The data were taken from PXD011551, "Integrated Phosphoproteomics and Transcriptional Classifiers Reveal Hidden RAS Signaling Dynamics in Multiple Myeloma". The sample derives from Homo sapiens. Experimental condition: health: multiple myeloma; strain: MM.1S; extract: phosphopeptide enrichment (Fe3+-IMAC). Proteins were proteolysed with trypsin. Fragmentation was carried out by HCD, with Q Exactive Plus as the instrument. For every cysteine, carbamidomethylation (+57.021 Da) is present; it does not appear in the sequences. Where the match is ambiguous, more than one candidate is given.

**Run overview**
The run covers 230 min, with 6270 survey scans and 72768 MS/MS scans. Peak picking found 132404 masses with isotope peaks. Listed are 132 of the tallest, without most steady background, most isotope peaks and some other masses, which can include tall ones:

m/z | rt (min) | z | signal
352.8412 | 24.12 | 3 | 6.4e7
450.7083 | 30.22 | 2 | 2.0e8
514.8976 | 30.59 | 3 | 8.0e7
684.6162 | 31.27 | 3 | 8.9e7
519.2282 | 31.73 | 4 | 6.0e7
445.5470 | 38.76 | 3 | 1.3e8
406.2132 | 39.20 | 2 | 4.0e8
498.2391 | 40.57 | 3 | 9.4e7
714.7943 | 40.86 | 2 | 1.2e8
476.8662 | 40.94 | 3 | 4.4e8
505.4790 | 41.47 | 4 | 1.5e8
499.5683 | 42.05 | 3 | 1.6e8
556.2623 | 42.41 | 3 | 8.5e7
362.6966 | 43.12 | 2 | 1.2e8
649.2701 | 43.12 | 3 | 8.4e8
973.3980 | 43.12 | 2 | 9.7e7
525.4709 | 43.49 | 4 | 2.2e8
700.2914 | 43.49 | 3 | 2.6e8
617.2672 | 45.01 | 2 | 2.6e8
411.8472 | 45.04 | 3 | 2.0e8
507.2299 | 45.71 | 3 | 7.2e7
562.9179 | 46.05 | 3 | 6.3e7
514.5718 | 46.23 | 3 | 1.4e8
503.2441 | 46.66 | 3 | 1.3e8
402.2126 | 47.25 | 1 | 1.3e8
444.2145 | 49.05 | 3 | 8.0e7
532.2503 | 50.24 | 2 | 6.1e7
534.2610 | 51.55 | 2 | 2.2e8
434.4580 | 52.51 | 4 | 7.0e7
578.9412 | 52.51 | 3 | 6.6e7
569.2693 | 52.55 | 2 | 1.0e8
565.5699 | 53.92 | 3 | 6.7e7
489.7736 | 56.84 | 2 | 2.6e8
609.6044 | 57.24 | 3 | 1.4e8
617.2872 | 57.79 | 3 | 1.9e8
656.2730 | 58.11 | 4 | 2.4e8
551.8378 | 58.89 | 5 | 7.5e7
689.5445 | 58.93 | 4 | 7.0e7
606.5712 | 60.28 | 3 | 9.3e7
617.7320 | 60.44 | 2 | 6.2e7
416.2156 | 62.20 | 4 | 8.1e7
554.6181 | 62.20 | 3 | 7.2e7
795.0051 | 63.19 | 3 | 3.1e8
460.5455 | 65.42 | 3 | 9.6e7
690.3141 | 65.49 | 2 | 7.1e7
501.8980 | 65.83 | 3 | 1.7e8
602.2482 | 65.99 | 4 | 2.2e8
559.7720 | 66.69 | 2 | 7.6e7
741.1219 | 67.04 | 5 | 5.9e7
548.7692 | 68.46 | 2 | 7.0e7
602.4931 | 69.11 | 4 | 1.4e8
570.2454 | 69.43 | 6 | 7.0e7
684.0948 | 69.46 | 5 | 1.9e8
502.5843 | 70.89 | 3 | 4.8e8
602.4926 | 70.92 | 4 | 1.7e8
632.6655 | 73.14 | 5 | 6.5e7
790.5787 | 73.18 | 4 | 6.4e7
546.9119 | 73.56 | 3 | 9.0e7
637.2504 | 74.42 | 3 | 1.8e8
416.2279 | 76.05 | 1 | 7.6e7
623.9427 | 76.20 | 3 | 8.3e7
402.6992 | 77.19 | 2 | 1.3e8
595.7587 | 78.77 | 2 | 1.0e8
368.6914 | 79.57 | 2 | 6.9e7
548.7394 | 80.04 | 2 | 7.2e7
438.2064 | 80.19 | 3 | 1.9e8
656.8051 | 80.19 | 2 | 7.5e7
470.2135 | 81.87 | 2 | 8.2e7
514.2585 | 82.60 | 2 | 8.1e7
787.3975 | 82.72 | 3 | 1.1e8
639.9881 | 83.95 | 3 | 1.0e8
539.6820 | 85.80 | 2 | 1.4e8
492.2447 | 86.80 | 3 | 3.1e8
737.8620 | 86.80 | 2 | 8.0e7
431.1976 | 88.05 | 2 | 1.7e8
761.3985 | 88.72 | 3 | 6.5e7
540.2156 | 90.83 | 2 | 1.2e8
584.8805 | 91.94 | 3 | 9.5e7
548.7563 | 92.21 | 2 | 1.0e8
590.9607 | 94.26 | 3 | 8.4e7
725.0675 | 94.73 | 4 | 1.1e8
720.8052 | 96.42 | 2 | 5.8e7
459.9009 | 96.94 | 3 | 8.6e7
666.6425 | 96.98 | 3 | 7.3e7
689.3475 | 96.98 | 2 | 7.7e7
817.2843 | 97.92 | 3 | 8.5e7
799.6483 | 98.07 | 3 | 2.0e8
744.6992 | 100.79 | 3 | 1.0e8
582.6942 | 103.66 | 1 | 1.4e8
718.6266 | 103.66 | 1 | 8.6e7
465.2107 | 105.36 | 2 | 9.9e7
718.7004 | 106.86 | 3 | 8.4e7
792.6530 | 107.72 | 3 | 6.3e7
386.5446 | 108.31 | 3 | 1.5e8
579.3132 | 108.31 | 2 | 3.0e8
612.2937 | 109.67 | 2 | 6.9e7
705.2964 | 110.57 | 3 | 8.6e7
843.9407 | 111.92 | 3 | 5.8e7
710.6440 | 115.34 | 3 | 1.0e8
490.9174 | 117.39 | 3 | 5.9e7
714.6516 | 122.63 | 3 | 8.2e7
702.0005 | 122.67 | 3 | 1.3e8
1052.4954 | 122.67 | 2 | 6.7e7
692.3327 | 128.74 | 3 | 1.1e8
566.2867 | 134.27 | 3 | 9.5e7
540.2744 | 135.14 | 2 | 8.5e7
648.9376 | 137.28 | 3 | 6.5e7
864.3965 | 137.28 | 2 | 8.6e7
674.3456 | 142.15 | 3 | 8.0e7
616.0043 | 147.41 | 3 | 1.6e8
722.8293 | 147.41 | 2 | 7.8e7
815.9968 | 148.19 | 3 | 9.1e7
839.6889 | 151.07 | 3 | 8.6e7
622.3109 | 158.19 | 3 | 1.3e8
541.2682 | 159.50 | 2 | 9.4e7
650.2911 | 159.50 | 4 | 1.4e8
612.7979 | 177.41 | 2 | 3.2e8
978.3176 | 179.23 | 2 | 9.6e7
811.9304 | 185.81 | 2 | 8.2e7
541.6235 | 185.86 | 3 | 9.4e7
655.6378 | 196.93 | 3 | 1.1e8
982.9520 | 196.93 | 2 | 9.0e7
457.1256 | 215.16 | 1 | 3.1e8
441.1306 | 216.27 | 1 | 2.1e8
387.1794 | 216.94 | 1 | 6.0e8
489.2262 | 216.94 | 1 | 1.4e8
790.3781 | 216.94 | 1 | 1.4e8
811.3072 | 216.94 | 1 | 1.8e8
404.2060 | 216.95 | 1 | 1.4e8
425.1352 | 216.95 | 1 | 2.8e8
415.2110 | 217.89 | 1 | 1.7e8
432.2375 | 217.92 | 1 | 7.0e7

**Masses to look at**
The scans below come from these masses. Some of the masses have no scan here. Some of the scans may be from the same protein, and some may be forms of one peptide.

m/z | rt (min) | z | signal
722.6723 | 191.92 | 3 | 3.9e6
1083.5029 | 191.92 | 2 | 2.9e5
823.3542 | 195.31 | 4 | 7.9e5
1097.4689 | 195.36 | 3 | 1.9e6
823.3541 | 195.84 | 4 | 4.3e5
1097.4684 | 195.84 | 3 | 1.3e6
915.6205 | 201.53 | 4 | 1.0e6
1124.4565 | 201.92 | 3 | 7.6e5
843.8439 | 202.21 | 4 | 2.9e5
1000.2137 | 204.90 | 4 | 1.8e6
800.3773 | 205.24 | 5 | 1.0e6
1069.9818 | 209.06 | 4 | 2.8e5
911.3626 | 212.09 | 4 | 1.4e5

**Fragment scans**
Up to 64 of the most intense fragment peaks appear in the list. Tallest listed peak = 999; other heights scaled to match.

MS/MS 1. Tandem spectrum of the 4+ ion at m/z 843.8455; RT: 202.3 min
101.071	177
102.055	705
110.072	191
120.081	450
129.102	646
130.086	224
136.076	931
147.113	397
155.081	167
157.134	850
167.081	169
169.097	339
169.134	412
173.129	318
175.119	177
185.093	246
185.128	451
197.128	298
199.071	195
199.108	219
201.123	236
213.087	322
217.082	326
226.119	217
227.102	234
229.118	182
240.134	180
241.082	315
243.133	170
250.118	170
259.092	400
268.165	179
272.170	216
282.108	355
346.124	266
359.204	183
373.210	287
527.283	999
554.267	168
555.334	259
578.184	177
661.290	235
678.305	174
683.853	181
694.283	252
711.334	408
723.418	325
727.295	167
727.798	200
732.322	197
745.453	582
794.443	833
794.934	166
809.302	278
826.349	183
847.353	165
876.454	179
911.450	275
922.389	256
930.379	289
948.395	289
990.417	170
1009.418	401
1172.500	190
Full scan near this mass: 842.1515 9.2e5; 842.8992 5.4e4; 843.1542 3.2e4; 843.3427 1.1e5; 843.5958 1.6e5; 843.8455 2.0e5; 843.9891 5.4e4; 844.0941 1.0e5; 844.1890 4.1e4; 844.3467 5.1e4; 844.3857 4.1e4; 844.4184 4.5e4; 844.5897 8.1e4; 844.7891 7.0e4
Candidate: ALSEEMADTLEEGSASPTS[Phospho]PDYSLDS[Phospho]PGPEK with an M+2 precursor
How sure: 90%
Ion assignments:
immonium E 102.055
y1-H2O 129.102
y1-NH3 130.086
immonium Y 136.076
y1 147.113
a2 157.134
b2 185.128
internal SEE 346.124
y3 373.210
y5 527.283
internal PTS[Phospho]PD 578.184
b6 661.290
y6 694.283
y7-H3PO4 711.334
y13-H3PO4(2+) 727.295
y13-H3PO4(2+)+i 727.798
b7 732.322
y7 809.302
y15-H3PO4(2+) 826.349
b8 847.353
y9-H3PO4 911.450
y8 922.389
b9-H2O 930.379
b9 948.395
y9 1009.418
y10 1172.500

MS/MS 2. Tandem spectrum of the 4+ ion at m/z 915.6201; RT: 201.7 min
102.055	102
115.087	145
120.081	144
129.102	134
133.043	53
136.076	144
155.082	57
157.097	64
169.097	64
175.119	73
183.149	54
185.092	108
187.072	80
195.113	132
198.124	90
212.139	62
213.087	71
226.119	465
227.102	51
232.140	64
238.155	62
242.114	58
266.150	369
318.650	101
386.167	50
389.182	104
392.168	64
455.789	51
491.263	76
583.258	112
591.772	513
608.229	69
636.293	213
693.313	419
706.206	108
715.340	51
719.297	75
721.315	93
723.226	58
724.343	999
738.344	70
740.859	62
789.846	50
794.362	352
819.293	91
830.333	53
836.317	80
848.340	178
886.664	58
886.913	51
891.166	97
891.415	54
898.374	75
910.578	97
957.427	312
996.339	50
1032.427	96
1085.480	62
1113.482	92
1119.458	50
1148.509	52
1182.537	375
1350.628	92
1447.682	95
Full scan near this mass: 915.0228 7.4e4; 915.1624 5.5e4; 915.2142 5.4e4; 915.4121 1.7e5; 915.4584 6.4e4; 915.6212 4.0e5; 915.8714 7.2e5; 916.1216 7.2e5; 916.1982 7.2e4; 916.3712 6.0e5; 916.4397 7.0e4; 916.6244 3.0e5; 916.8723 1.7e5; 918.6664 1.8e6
Candidate: QAS[Phospho]TGS[Phospho]ELCSPSPGSGSFGEEPPAPQYTGPFCGR
How sure: 15%
Next best: QAS[Phospho]TGSELCSPS[Phospho]PGSGSFGEEPPAPQYTGPFCGR 10%; QAS[Phospho]TGSELCS[Phospho]PSPGSGSFGEEPPAPQYTGPFCGR 10%; QASTGS[Phospho]ELCSPS[Phospho]PGSGSFGEEPPAPQYTGPFCGR 5%
The peaks do not settle the modification site.
Ion assignments for the leading candidate:
immonium E 102.055
immonium F 120.081
immonium C(cam) 133.043
immonium Y 136.076
internal PG 155.082
internal SP-CO 157.097
internal PA 169.097
y1 175.119
internal SP 185.092
internal GE 187.072
internal PP 195.113
internal PQ-CO 198.124
internal PQ 226.119
internal EP 227.102
y2 232.140
internal SPG 242.114
internal PPA 266.150
y5(2+) 318.650
internal PGSGS 386.167
internal PQY 389.182
y3 392.168
internal PPAPQ 491.263
y10-NH3(2+) 583.258
y10(2+) 591.772
y5 636.293
y6 693.313
y13-H2O(2+) 715.340
y13(2+) 724.343
y7 794.362
b8-H3PO4 836.317
y8 957.427
y9 1085.480
y10 1182.537
y12 1350.628
y13 1447.682

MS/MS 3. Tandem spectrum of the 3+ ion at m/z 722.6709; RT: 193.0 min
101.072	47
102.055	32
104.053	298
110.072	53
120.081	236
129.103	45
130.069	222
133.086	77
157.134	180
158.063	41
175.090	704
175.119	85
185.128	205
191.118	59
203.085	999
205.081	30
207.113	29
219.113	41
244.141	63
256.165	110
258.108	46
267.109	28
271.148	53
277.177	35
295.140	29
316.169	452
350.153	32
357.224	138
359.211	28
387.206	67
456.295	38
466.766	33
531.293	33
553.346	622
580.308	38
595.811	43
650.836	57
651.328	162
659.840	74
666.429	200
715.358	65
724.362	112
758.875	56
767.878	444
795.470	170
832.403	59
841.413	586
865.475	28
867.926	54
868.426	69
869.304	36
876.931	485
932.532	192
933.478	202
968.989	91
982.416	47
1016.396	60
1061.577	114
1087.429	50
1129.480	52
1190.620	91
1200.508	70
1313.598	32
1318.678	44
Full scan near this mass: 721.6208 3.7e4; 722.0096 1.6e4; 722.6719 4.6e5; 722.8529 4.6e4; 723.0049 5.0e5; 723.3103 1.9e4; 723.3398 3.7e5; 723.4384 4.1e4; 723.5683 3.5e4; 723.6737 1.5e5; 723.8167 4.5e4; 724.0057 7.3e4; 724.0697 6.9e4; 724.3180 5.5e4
Candidate: MALAFSEQEEHELPVLS[Phospho]R
How sure: 99%
Ion assignments:
immonium Q 101.072
immonium E 102.055
immonium M 104.053
immonium H 110.072
immonium F 120.081
internal AL-CO 157.134
a2 175.090
y1 175.119
internal AL 185.128
internal AF-CO 191.118
b2 203.085
internal AF 219.113
y2-H3PO4 244.141
internal ALA 256.165
internal EQ 258.108
internal EH 267.109
y5-H3PO4(2+) 277.177
b3 316.169
y3-H3PO4 357.224
a4 359.211
b4 387.206
y4-H3PO4 456.295
y8-H3PO4(2+) 466.766
y9-H3PO4(2+) 531.293
y5-H3PO4 553.346
y10-H3PO4(2+) 595.811
y5 651.328
y11-H3PO4(2+) 659.840
y6-H3PO4 666.429
y12-H3PO4(2+) 724.362
y13-H3PO4(2+) 767.878
y7-H3PO4 795.470
y14-H3PO4(2+) 841.413
y15-H3PO4(2+) 876.931
y8-H3PO4 932.532
y16-H3PO4(2+) 933.478
y17-H3PO4(2+) 968.989
y9-H3PO4 1061.577
y10-H3PO4 1190.620
y11-H3PO4 1318.678

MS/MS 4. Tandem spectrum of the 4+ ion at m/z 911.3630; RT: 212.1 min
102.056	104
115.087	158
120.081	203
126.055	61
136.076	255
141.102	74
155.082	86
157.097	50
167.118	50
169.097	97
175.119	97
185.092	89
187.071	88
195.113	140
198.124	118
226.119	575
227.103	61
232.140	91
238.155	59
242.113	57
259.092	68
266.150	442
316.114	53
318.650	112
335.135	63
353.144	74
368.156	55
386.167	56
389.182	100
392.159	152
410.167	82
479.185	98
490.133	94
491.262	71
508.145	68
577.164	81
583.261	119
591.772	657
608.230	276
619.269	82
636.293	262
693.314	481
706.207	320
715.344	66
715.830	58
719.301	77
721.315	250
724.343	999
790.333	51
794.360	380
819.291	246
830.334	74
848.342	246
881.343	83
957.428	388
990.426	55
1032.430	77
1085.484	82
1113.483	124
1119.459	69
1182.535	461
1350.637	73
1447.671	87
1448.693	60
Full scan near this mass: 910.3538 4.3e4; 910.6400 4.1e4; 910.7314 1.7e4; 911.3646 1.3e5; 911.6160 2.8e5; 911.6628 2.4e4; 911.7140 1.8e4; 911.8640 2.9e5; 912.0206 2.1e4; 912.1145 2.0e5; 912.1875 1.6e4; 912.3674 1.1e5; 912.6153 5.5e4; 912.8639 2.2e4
Candidate: [Gln->pyro-Glu]-QAST[Phospho]GS[Phospho]ELCSPSPGSGSFGEEPPAPQYTGPFCGR
How sure: 35%
Next best: [Gln->pyro-Glu]-QAS[Phospho]TGS[Phospho]ELCSPSPGSGSFGEEPPAPQYTGPFCGR 30%
The peaks do not settle the modification site.
Ion assignments for the leading candidate:
immonium E 102.056
immonium F 120.081
immonium Y 136.076
internal PA-CO 141.102
a2 155.082
internal SP-CO 157.097
internal PP-CO 167.118
internal PA 169.097
y1 175.119
internal SP 185.092
internal GE 187.071
internal PP 195.113
internal PQ-CO 198.124
internal PQ 226.119
internal EP 227.103
y2 232.140
a3 242.113
internal EE 259.092
internal PPA 266.150
internal GEE 316.114
y5(2+) 318.650
b4-H3PO4 353.144
internal PGSGS 386.167
internal PQY 389.182
b5-H3PO4 410.167
b5-H2O 490.133
internal PPAPQ 491.262
b5 508.145
b6-H3PO4 577.164
y10-NH3(2+) 583.261
y10(2+) 591.772
y5-NH3 619.269
y5 636.293
y6 693.314
b7-H3PO4 706.207
y13-H2O(2+) 715.344
y13-NH3(2+) 715.830
y13(2+) 724.343
y7 794.360
b8-H3PO4 819.291
y8 957.428
y18-NH3(2+) 990.426
y9 1085.484
y10 1182.535
y12 1350.637
y13 1447.671

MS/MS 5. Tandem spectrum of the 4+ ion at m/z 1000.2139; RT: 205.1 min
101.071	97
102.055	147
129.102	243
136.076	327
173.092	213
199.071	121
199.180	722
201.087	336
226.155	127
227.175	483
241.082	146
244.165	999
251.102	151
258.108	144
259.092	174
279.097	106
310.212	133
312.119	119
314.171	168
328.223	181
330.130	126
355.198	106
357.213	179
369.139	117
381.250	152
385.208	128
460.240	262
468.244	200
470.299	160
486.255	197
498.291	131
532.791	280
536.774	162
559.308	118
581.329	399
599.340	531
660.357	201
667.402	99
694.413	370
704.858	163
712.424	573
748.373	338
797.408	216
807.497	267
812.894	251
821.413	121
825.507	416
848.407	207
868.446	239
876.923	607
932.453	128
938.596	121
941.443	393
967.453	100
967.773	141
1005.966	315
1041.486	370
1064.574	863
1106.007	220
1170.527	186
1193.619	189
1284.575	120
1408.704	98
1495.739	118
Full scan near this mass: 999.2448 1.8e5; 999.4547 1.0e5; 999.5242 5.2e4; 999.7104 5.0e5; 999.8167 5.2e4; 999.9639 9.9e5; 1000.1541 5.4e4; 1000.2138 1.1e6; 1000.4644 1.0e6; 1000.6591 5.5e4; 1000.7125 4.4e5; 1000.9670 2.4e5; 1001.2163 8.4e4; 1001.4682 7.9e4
Candidate: LLTAAELLLDYDT[Phospho]GSEEAEEGAESSQEPVAHTVSEPK with an M+2 precursor
How sure: 45%
Next best: LLTAAELLLDYDTGS[Phospho]EEAEEGAESSQEPVAHTVSEPK with an M+2 precursor 40%; LLTAAELLLDY[Phospho]DTGSEEAEEGAESSQEPVAHTVSEPK with an M+2 precursor 10%
The peaks do not settle the modification site.
Ion assignments for the leading candidate:
immonium Q 101.071
immonium E 102.055
y1-H2O 129.102
immonium Y 136.076
internal TA 173.092
a2 199.180
internal AE 201.087
y2-H2O 226.155
b2 227.175
internal EE-H2O 241.082
y2 244.165
internal DY-CO 251.102
internal QE 258.108
internal EE 259.092
internal DY 279.097
b3-H2O 310.212
internal EEA-H2O 312.119
internal AEL 314.171
b3 328.223
internal EEA 330.130
y3-H2O 355.198
internal LTAA 357.213
b4-H2O 381.250
internal AAEL 385.208
y4 460.240
b5 470.299
y10(2+) 532.791
y5 559.308
b6-H2O 581.329
b6 599.340
y6 660.357
b7-H2O 694.413
y13(2+) 704.858
b7 712.424
y14(2+) 748.373
y7 797.408
b8-H2O 807.497
y15(2+) 812.894
b8 825.507
y16(2+) 848.407
y8 868.446
y17(2+) 876.923
b9 938.596
y18(2+) 941.443
y19(2+) 1005.966
y20(2+) 1041.486
y10 1064.574
y21(2+) 1106.007
y22(2+) 1170.527
y11 1193.619
y13 1408.704
y14 1495.739

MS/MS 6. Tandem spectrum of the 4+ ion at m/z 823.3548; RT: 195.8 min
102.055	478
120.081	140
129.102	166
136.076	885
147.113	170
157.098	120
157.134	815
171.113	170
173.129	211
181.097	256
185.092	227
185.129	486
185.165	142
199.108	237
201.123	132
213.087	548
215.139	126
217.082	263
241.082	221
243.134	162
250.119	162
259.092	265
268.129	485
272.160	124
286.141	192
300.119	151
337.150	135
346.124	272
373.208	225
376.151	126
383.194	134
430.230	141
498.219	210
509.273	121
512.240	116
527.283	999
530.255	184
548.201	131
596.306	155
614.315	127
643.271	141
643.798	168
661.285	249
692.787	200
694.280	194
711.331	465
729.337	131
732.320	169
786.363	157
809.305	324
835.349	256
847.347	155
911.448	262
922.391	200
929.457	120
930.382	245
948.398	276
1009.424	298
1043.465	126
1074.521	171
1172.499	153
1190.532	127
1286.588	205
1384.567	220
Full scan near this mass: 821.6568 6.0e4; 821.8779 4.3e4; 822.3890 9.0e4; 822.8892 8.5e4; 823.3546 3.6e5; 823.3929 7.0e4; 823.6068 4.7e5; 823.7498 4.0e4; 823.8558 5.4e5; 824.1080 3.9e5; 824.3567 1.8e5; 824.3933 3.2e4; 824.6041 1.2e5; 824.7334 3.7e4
Candidate: ALSEEMADTLEEGSASPTSPDYSLDS[Phospho]PGPEK
How sure: 99%
Ion assignments:
immonium E 102.055
y1-H2O 129.102
immonium Y 136.076
y1 147.113
internal SP-CO 157.098
a2 157.134
internal PT-CO 171.113
internal LS-CO 173.129
internal PT-H2O 181.097
internal SP 185.092
b2 185.129
internal PT 199.108
internal LS 201.123
internal PD 213.087
internal TL 215.139
internal SE 217.082
internal EE-H2O 241.082
internal LE 243.134
internal EE 259.092
internal SPT-H2O 268.129
b3 272.160
internal SPT 286.141
internal SPD 300.119
internal SEE 346.124
y3 373.208
internal PDY 376.151
b4-H2O 383.194
y4 430.230
internal PTSPD 498.219
y5-H2O 509.273
b5-H2O 512.240
y5 527.283
y6-H3PO4 596.306
b6-H2O 643.271
y12-H3PO4(2+) 643.798
b6 661.285
y12(2+) 692.787
y6 694.280
y7-H3PO4 711.331
b7 732.320
y15-H3PO4(2+) 786.363
y7 809.305
y15(2+) 835.349
b8 847.347
y9-H3PO4 911.448
y8 922.391
b9-H2O 930.382
b9 948.398
y9 1009.424
b10-H2O 1043.465
b11 1190.532
y12-H3PO4 1286.588
y12 1384.567

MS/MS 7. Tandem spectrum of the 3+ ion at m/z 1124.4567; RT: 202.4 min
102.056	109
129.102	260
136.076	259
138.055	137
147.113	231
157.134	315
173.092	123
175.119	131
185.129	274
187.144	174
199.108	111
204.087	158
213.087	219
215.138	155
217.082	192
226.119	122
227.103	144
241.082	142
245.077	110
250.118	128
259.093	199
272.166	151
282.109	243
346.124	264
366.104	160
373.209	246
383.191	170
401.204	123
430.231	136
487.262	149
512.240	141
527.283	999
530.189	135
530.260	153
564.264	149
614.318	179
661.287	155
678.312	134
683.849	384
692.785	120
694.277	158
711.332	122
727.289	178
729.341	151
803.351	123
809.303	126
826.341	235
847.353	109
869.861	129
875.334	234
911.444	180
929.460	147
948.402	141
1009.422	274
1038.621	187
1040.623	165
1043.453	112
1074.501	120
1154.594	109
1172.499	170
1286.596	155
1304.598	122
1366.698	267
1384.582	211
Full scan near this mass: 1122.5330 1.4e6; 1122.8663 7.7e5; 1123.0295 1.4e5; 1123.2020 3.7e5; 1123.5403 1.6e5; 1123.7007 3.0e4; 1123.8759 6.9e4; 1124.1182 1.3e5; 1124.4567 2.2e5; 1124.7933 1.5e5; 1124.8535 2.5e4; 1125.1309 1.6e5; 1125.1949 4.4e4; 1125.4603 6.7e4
Candidate: ALSEEMADTLEEGSASPTS[Phospho]PDYS[Phospho]LDSPGPEK with an M+1 precursor
How sure: 50%
Next best: ALSEEMADTLEEGSASPTS[Phospho]PDYSLDS[Phospho]PGPEK with an M+1 precursor 30%; ALSEEMADTLEEGSAS[Phospho]PTSPDYS[Phospho]LDSPGPEK with an M+1 precursor 5%
The peaks do not settle the modification site.
Ion assignments for the leading candidate:
immonium E 102.056
y1-H2O 129.102
immonium Y 136.076
y1 147.113
a2 157.134
b2 185.129
internal TL-CO 187.144
internal PT 199.108
internal PD 213.087
internal TL 215.138
internal SE 217.082
internal PE 227.103
internal EE-H2O 241.082
internal EE 259.093
b3 272.166
internal SEE 346.124
internal PTS[Phospho] 366.104
y3 373.209
b4-H2O 383.191
b4 401.204
y4 430.231
b5-H2O 512.240
y5 527.283
y6 614.318
b6 661.287
y12(2+) 692.785
y7-H2O 711.332
y13-H3PO4(2+) 727.289
y7 729.341
y15-H3PO4(2+) 826.341
b8 847.353
y16-H3PO4(2+) 869.861
y15(2+) 875.334
y9-H3PO4 911.444
b9 948.402
y9 1009.422
y10-H3PO4 1074.501
y10 1172.499
y12-H3PO4 1286.596
y12 1384.582

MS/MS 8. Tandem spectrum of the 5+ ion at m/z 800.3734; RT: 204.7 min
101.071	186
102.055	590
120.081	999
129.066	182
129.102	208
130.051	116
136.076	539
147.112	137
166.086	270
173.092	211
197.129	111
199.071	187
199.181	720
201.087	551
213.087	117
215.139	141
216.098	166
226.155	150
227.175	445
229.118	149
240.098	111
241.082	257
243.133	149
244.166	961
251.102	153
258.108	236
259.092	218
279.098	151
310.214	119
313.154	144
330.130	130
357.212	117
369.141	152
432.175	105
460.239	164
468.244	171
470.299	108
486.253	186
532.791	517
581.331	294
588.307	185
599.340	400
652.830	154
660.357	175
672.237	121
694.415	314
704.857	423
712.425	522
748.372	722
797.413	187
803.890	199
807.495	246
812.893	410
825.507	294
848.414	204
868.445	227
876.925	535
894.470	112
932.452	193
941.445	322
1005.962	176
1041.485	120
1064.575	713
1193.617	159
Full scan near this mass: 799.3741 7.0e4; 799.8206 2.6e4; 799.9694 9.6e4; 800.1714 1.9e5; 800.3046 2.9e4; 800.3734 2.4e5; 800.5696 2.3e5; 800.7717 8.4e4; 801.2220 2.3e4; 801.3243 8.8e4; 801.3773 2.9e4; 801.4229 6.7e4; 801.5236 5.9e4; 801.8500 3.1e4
Candidate: LLTAAELLLDYDTGS[Phospho]EEAEEGAESSQEPVAHTVSEPK with an M+2 precursor
How sure: 60%
Next best: LLTAAELLLDYDT[Phospho]GSEEAEEGAESSQEPVAHTVSEPK with an M+2 precursor 30%; LLTAAELLLDY[Phospho]DTGSEEAEEGAESSQEPVAHTVSEPK with an M+2 precursor 10%
The peaks do not settle the modification site.
Ion assignments for the leading candidate:
immonium Q 101.071
immonium E 102.055
internal GA 129.066
y1-H2O 129.102
immonium Y 136.076
y1 147.112
internal TA 173.092
internal PV 197.129
a2 199.181
internal AE 201.087
internal LT 215.139
internal SQ 216.098
y2-H2O 226.155
b2 227.175
internal LD 229.118
internal QE-H2O 240.098
internal EE-H2O 241.082
internal EL 243.133
y2 244.166
internal DY-CO 251.102
internal QE 258.108
internal EE 259.092
internal DY 279.098
b3-H2O 310.214
internal EEA 330.130
internal LTAA 357.212
internal ESSQ 432.175
y4 460.239
b5 470.299
y10(2+) 532.791
b6-H2O 581.331
y11-H2O(2+) 588.307
b6 599.340
y12-NH3(2+) 652.830
y6 660.357
b7-H2O 694.415
y13(2+) 704.857
b7 712.425
y14(2+) 748.372
y7 797.413
y15-H2O(2+) 803.890
b8-H2O 807.495
y15(2+) 812.893
b8 825.507
y16(2+) 848.414
y8 868.445
y17(2+) 876.925
y18(2+) 941.445
y19(2+) 1005.962
y20(2+) 1041.485
y10 1064.575
y11 1193.617

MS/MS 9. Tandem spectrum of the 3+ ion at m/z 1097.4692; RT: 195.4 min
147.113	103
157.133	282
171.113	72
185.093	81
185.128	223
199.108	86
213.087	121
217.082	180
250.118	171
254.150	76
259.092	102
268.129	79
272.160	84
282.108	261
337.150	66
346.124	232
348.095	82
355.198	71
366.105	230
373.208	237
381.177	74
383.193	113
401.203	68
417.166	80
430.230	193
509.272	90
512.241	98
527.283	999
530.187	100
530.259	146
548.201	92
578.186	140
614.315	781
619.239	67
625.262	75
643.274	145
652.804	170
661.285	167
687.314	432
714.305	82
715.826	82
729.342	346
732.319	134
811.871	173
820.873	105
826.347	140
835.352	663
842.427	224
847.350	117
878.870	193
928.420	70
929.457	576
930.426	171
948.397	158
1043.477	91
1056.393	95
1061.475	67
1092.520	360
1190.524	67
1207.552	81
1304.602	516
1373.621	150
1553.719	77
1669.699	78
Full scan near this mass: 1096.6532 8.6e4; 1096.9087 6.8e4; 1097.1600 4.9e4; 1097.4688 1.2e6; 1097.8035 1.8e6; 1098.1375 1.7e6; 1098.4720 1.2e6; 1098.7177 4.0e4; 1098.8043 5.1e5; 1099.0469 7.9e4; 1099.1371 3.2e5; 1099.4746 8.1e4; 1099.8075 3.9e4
Same neutral mass as scan 6, in a different charge state and at about the same time. A modification may sit on another residue here, which would move the fragments between the two sites. The peaks in common include scan 6's b8, b9, b11, y1, y3, y4, y5 and y15(2+).
Candidate: ALSEEMADTLEEGSASPTS[Phospho]PDYSLDSPGPEK
How sure: 98%
Ion assignments:
y1 147.113
a2 157.133
internal PT-CO 171.113
internal SP 185.093
b2 185.128
internal PT 199.108
internal PD 213.087
internal SE 217.082
b3-H2O 254.150
internal EE 259.092
b3 272.160
internal SEE 346.124
internal PTS[Phospho]-H2O 348.095
y3-H2O 355.198
internal PTS[Phospho] 366.105
y3 373.208
internal PGPE 381.177
b4-H2O 383.193
b4 401.203
y4 430.230
y5-H2O 509.272
y5 527.283
internal PTS[Phospho]PD 578.186
y6 614.315
b6-H2O 643.274
y12(2+) 652.804
b6 661.285
y13-H3PO4(2+) 687.314
y7 729.342
b7 732.319
y15-H2O(2+) 826.347
y15(2+) 835.352
y8 842.427
b8 847.350
y16(2+) 878.870
y9 929.457
b9 948.397
b10-H2O 1043.477
b10 1061.475
y10 1092.520
b11 1190.524
y11 1207.552
y12 1304.602
y13-H3PO4 1373.621
y15 1669.699

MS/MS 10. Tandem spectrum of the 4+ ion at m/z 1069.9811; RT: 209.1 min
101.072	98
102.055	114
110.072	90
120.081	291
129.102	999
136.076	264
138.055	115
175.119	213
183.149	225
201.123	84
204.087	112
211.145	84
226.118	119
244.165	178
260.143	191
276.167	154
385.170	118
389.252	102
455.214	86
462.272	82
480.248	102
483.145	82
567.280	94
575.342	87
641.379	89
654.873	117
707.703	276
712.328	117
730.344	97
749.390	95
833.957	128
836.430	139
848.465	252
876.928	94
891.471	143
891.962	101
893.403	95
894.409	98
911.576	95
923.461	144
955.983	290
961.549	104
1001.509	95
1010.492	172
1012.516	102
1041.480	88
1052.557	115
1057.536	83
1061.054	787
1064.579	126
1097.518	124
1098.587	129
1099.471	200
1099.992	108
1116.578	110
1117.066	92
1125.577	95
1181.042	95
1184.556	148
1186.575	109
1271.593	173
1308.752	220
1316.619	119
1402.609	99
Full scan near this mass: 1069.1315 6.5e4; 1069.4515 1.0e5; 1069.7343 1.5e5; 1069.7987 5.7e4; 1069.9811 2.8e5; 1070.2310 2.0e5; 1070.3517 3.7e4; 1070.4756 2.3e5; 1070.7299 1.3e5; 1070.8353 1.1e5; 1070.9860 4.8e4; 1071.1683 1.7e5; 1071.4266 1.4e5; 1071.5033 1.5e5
Candidate: TVEDIMTQLQDCFM[Oxidation]IRSDAILDFNTMSEIMESGYTR
How sure: 25%
Ion assignments:
immonium Q 101.072
immonium E 102.055
immonium F 120.081
immonium Y 136.076
y1 175.119
b2 201.123
y2 276.167
y6 712.328

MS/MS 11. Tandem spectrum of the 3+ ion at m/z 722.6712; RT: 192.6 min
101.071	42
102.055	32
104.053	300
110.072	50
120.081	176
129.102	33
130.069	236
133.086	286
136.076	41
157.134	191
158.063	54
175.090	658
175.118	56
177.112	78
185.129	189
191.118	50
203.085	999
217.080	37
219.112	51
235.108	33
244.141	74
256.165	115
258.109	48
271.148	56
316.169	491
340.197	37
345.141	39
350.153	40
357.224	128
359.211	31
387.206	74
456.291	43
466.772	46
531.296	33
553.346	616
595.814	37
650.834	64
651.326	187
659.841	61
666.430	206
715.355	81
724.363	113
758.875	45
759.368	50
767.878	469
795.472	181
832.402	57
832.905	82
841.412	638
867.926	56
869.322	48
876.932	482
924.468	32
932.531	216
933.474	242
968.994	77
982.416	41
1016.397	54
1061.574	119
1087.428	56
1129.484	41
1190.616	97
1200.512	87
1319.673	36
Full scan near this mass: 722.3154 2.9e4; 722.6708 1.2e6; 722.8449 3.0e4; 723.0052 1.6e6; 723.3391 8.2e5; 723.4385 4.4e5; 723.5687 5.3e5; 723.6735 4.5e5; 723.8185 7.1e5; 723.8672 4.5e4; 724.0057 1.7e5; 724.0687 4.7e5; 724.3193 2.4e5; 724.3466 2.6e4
Same precursor as scan 3 and at about the same time. The peaks in common include scan 3's b2, b3, b4, y1 and y5.
Candidate: MALAFSEQEEHELPVLS[Phospho]R
How sure: 99%
Ion assignments:
immonium Q 101.071
immonium E 102.055
immonium M 104.053
immonium H 110.072
immonium F 120.081
internal AL-CO 157.134
a2 175.090
y1 175.118
internal AL 185.129
internal AF-CO 191.118
b2 203.085
internal SE 217.080
internal AF 219.112
internal FS 235.108
y2-H3PO4 244.141
internal ALA 256.165
internal EQ 258.109
b3 316.169
internal SEQ 345.141
y3-H3PO4 357.224
a4 359.211
b4 387.206
y4-H3PO4 456.291
y8-H3PO4(2+) 466.772
y9-H3PO4(2+) 531.296
y5-H3PO4 553.346
y10-H3PO4(2+) 595.814
y5 651.326
y11-H3PO4(2+) 659.841
y6-H3PO4 666.430
y12-H3PO4(2+) 724.363
y13-H3PO4(2+) 767.878
y7-H3PO4 795.472
y14-H3PO4(2+) 841.412
y15-H3PO4(2+) 876.932
y8-H3PO4 932.531
y16-H3PO4(2+) 933.474
y17-H3PO4(2+) 968.994
y9-H3PO4 1061.574
y10-H3PO4 1190.616

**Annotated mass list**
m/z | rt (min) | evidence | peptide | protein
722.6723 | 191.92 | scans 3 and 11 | MALAFSEQEEHELPVLS[Phospho]R | SASH3
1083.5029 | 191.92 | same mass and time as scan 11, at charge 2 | MALAFSEQEEHELPVLS[Phospho]R | SASH3
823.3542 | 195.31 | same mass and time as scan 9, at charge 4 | ALSEEMADTLEEGSASPTS[Phospho]PDYSLDSPGPEK | SASH3
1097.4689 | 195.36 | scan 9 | ALSEEMADTLEEGSASPTS[Phospho]PDYSLDSPGPEK | SASH3
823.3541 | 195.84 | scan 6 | ALSEEMADTLEEGSASPTSPDYSLDS[Phospho]PGPEK | SASH3
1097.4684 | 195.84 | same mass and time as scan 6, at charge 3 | ALSEEMADTLEEGSASPTSPDYSLDS[Phospho]PGPEK | SASH3
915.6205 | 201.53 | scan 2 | QAS[Phospho]TGS[Phospho]ELCSPSPGSGSFGEEPPAPQYTGPFCGR (only a guess) | SASH3, if the peptide is right
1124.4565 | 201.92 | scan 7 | ALSEEMADTLEEGSASPTS[Phospho]PDYS[Phospho]LDSPGPEK with an M+1 precursor (site uncertain) | SASH3
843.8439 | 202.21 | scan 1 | ALSEEMADTLEEGSASPTS[Phospho]PDYSLDS[Phospho]PGPEK with an M+2 precursor | SASH3
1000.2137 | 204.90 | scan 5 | LLTAAELLLDYDT[Phospho]GSEEAEEGAESSQEPVAHTVSEPK with an M+2 precursor (site uncertain) | SASH3
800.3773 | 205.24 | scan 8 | LLTAAELLLDYDTGS[Phospho]EEAEEGAESSQEPVAHTVSEPK with an M+2 precursor (site uncertain) | SASH3
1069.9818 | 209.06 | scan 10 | TVEDIMTQLQDCFM[Oxidation]IRSDAILDFNTMSEIMESGYTR (only a guess) | -
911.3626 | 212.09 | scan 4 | [Gln->pyro-Glu]-QAST[Phospho]GS[Phospho]ELCSPSPGSGSFGEEPPAPQYTGPFCGR (only a guess) | SASH3, if the peptide is right

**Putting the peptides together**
- Scans 1, 3, 5, 6, 7, 8, 9 and 11: 3 peptides of SAM and SH3 domain-containing protein 3 (SASH3, O75995). These scans cover residues 95-143 and 306-342 of its 380 residues. Scans 2 and 4 may belong here too.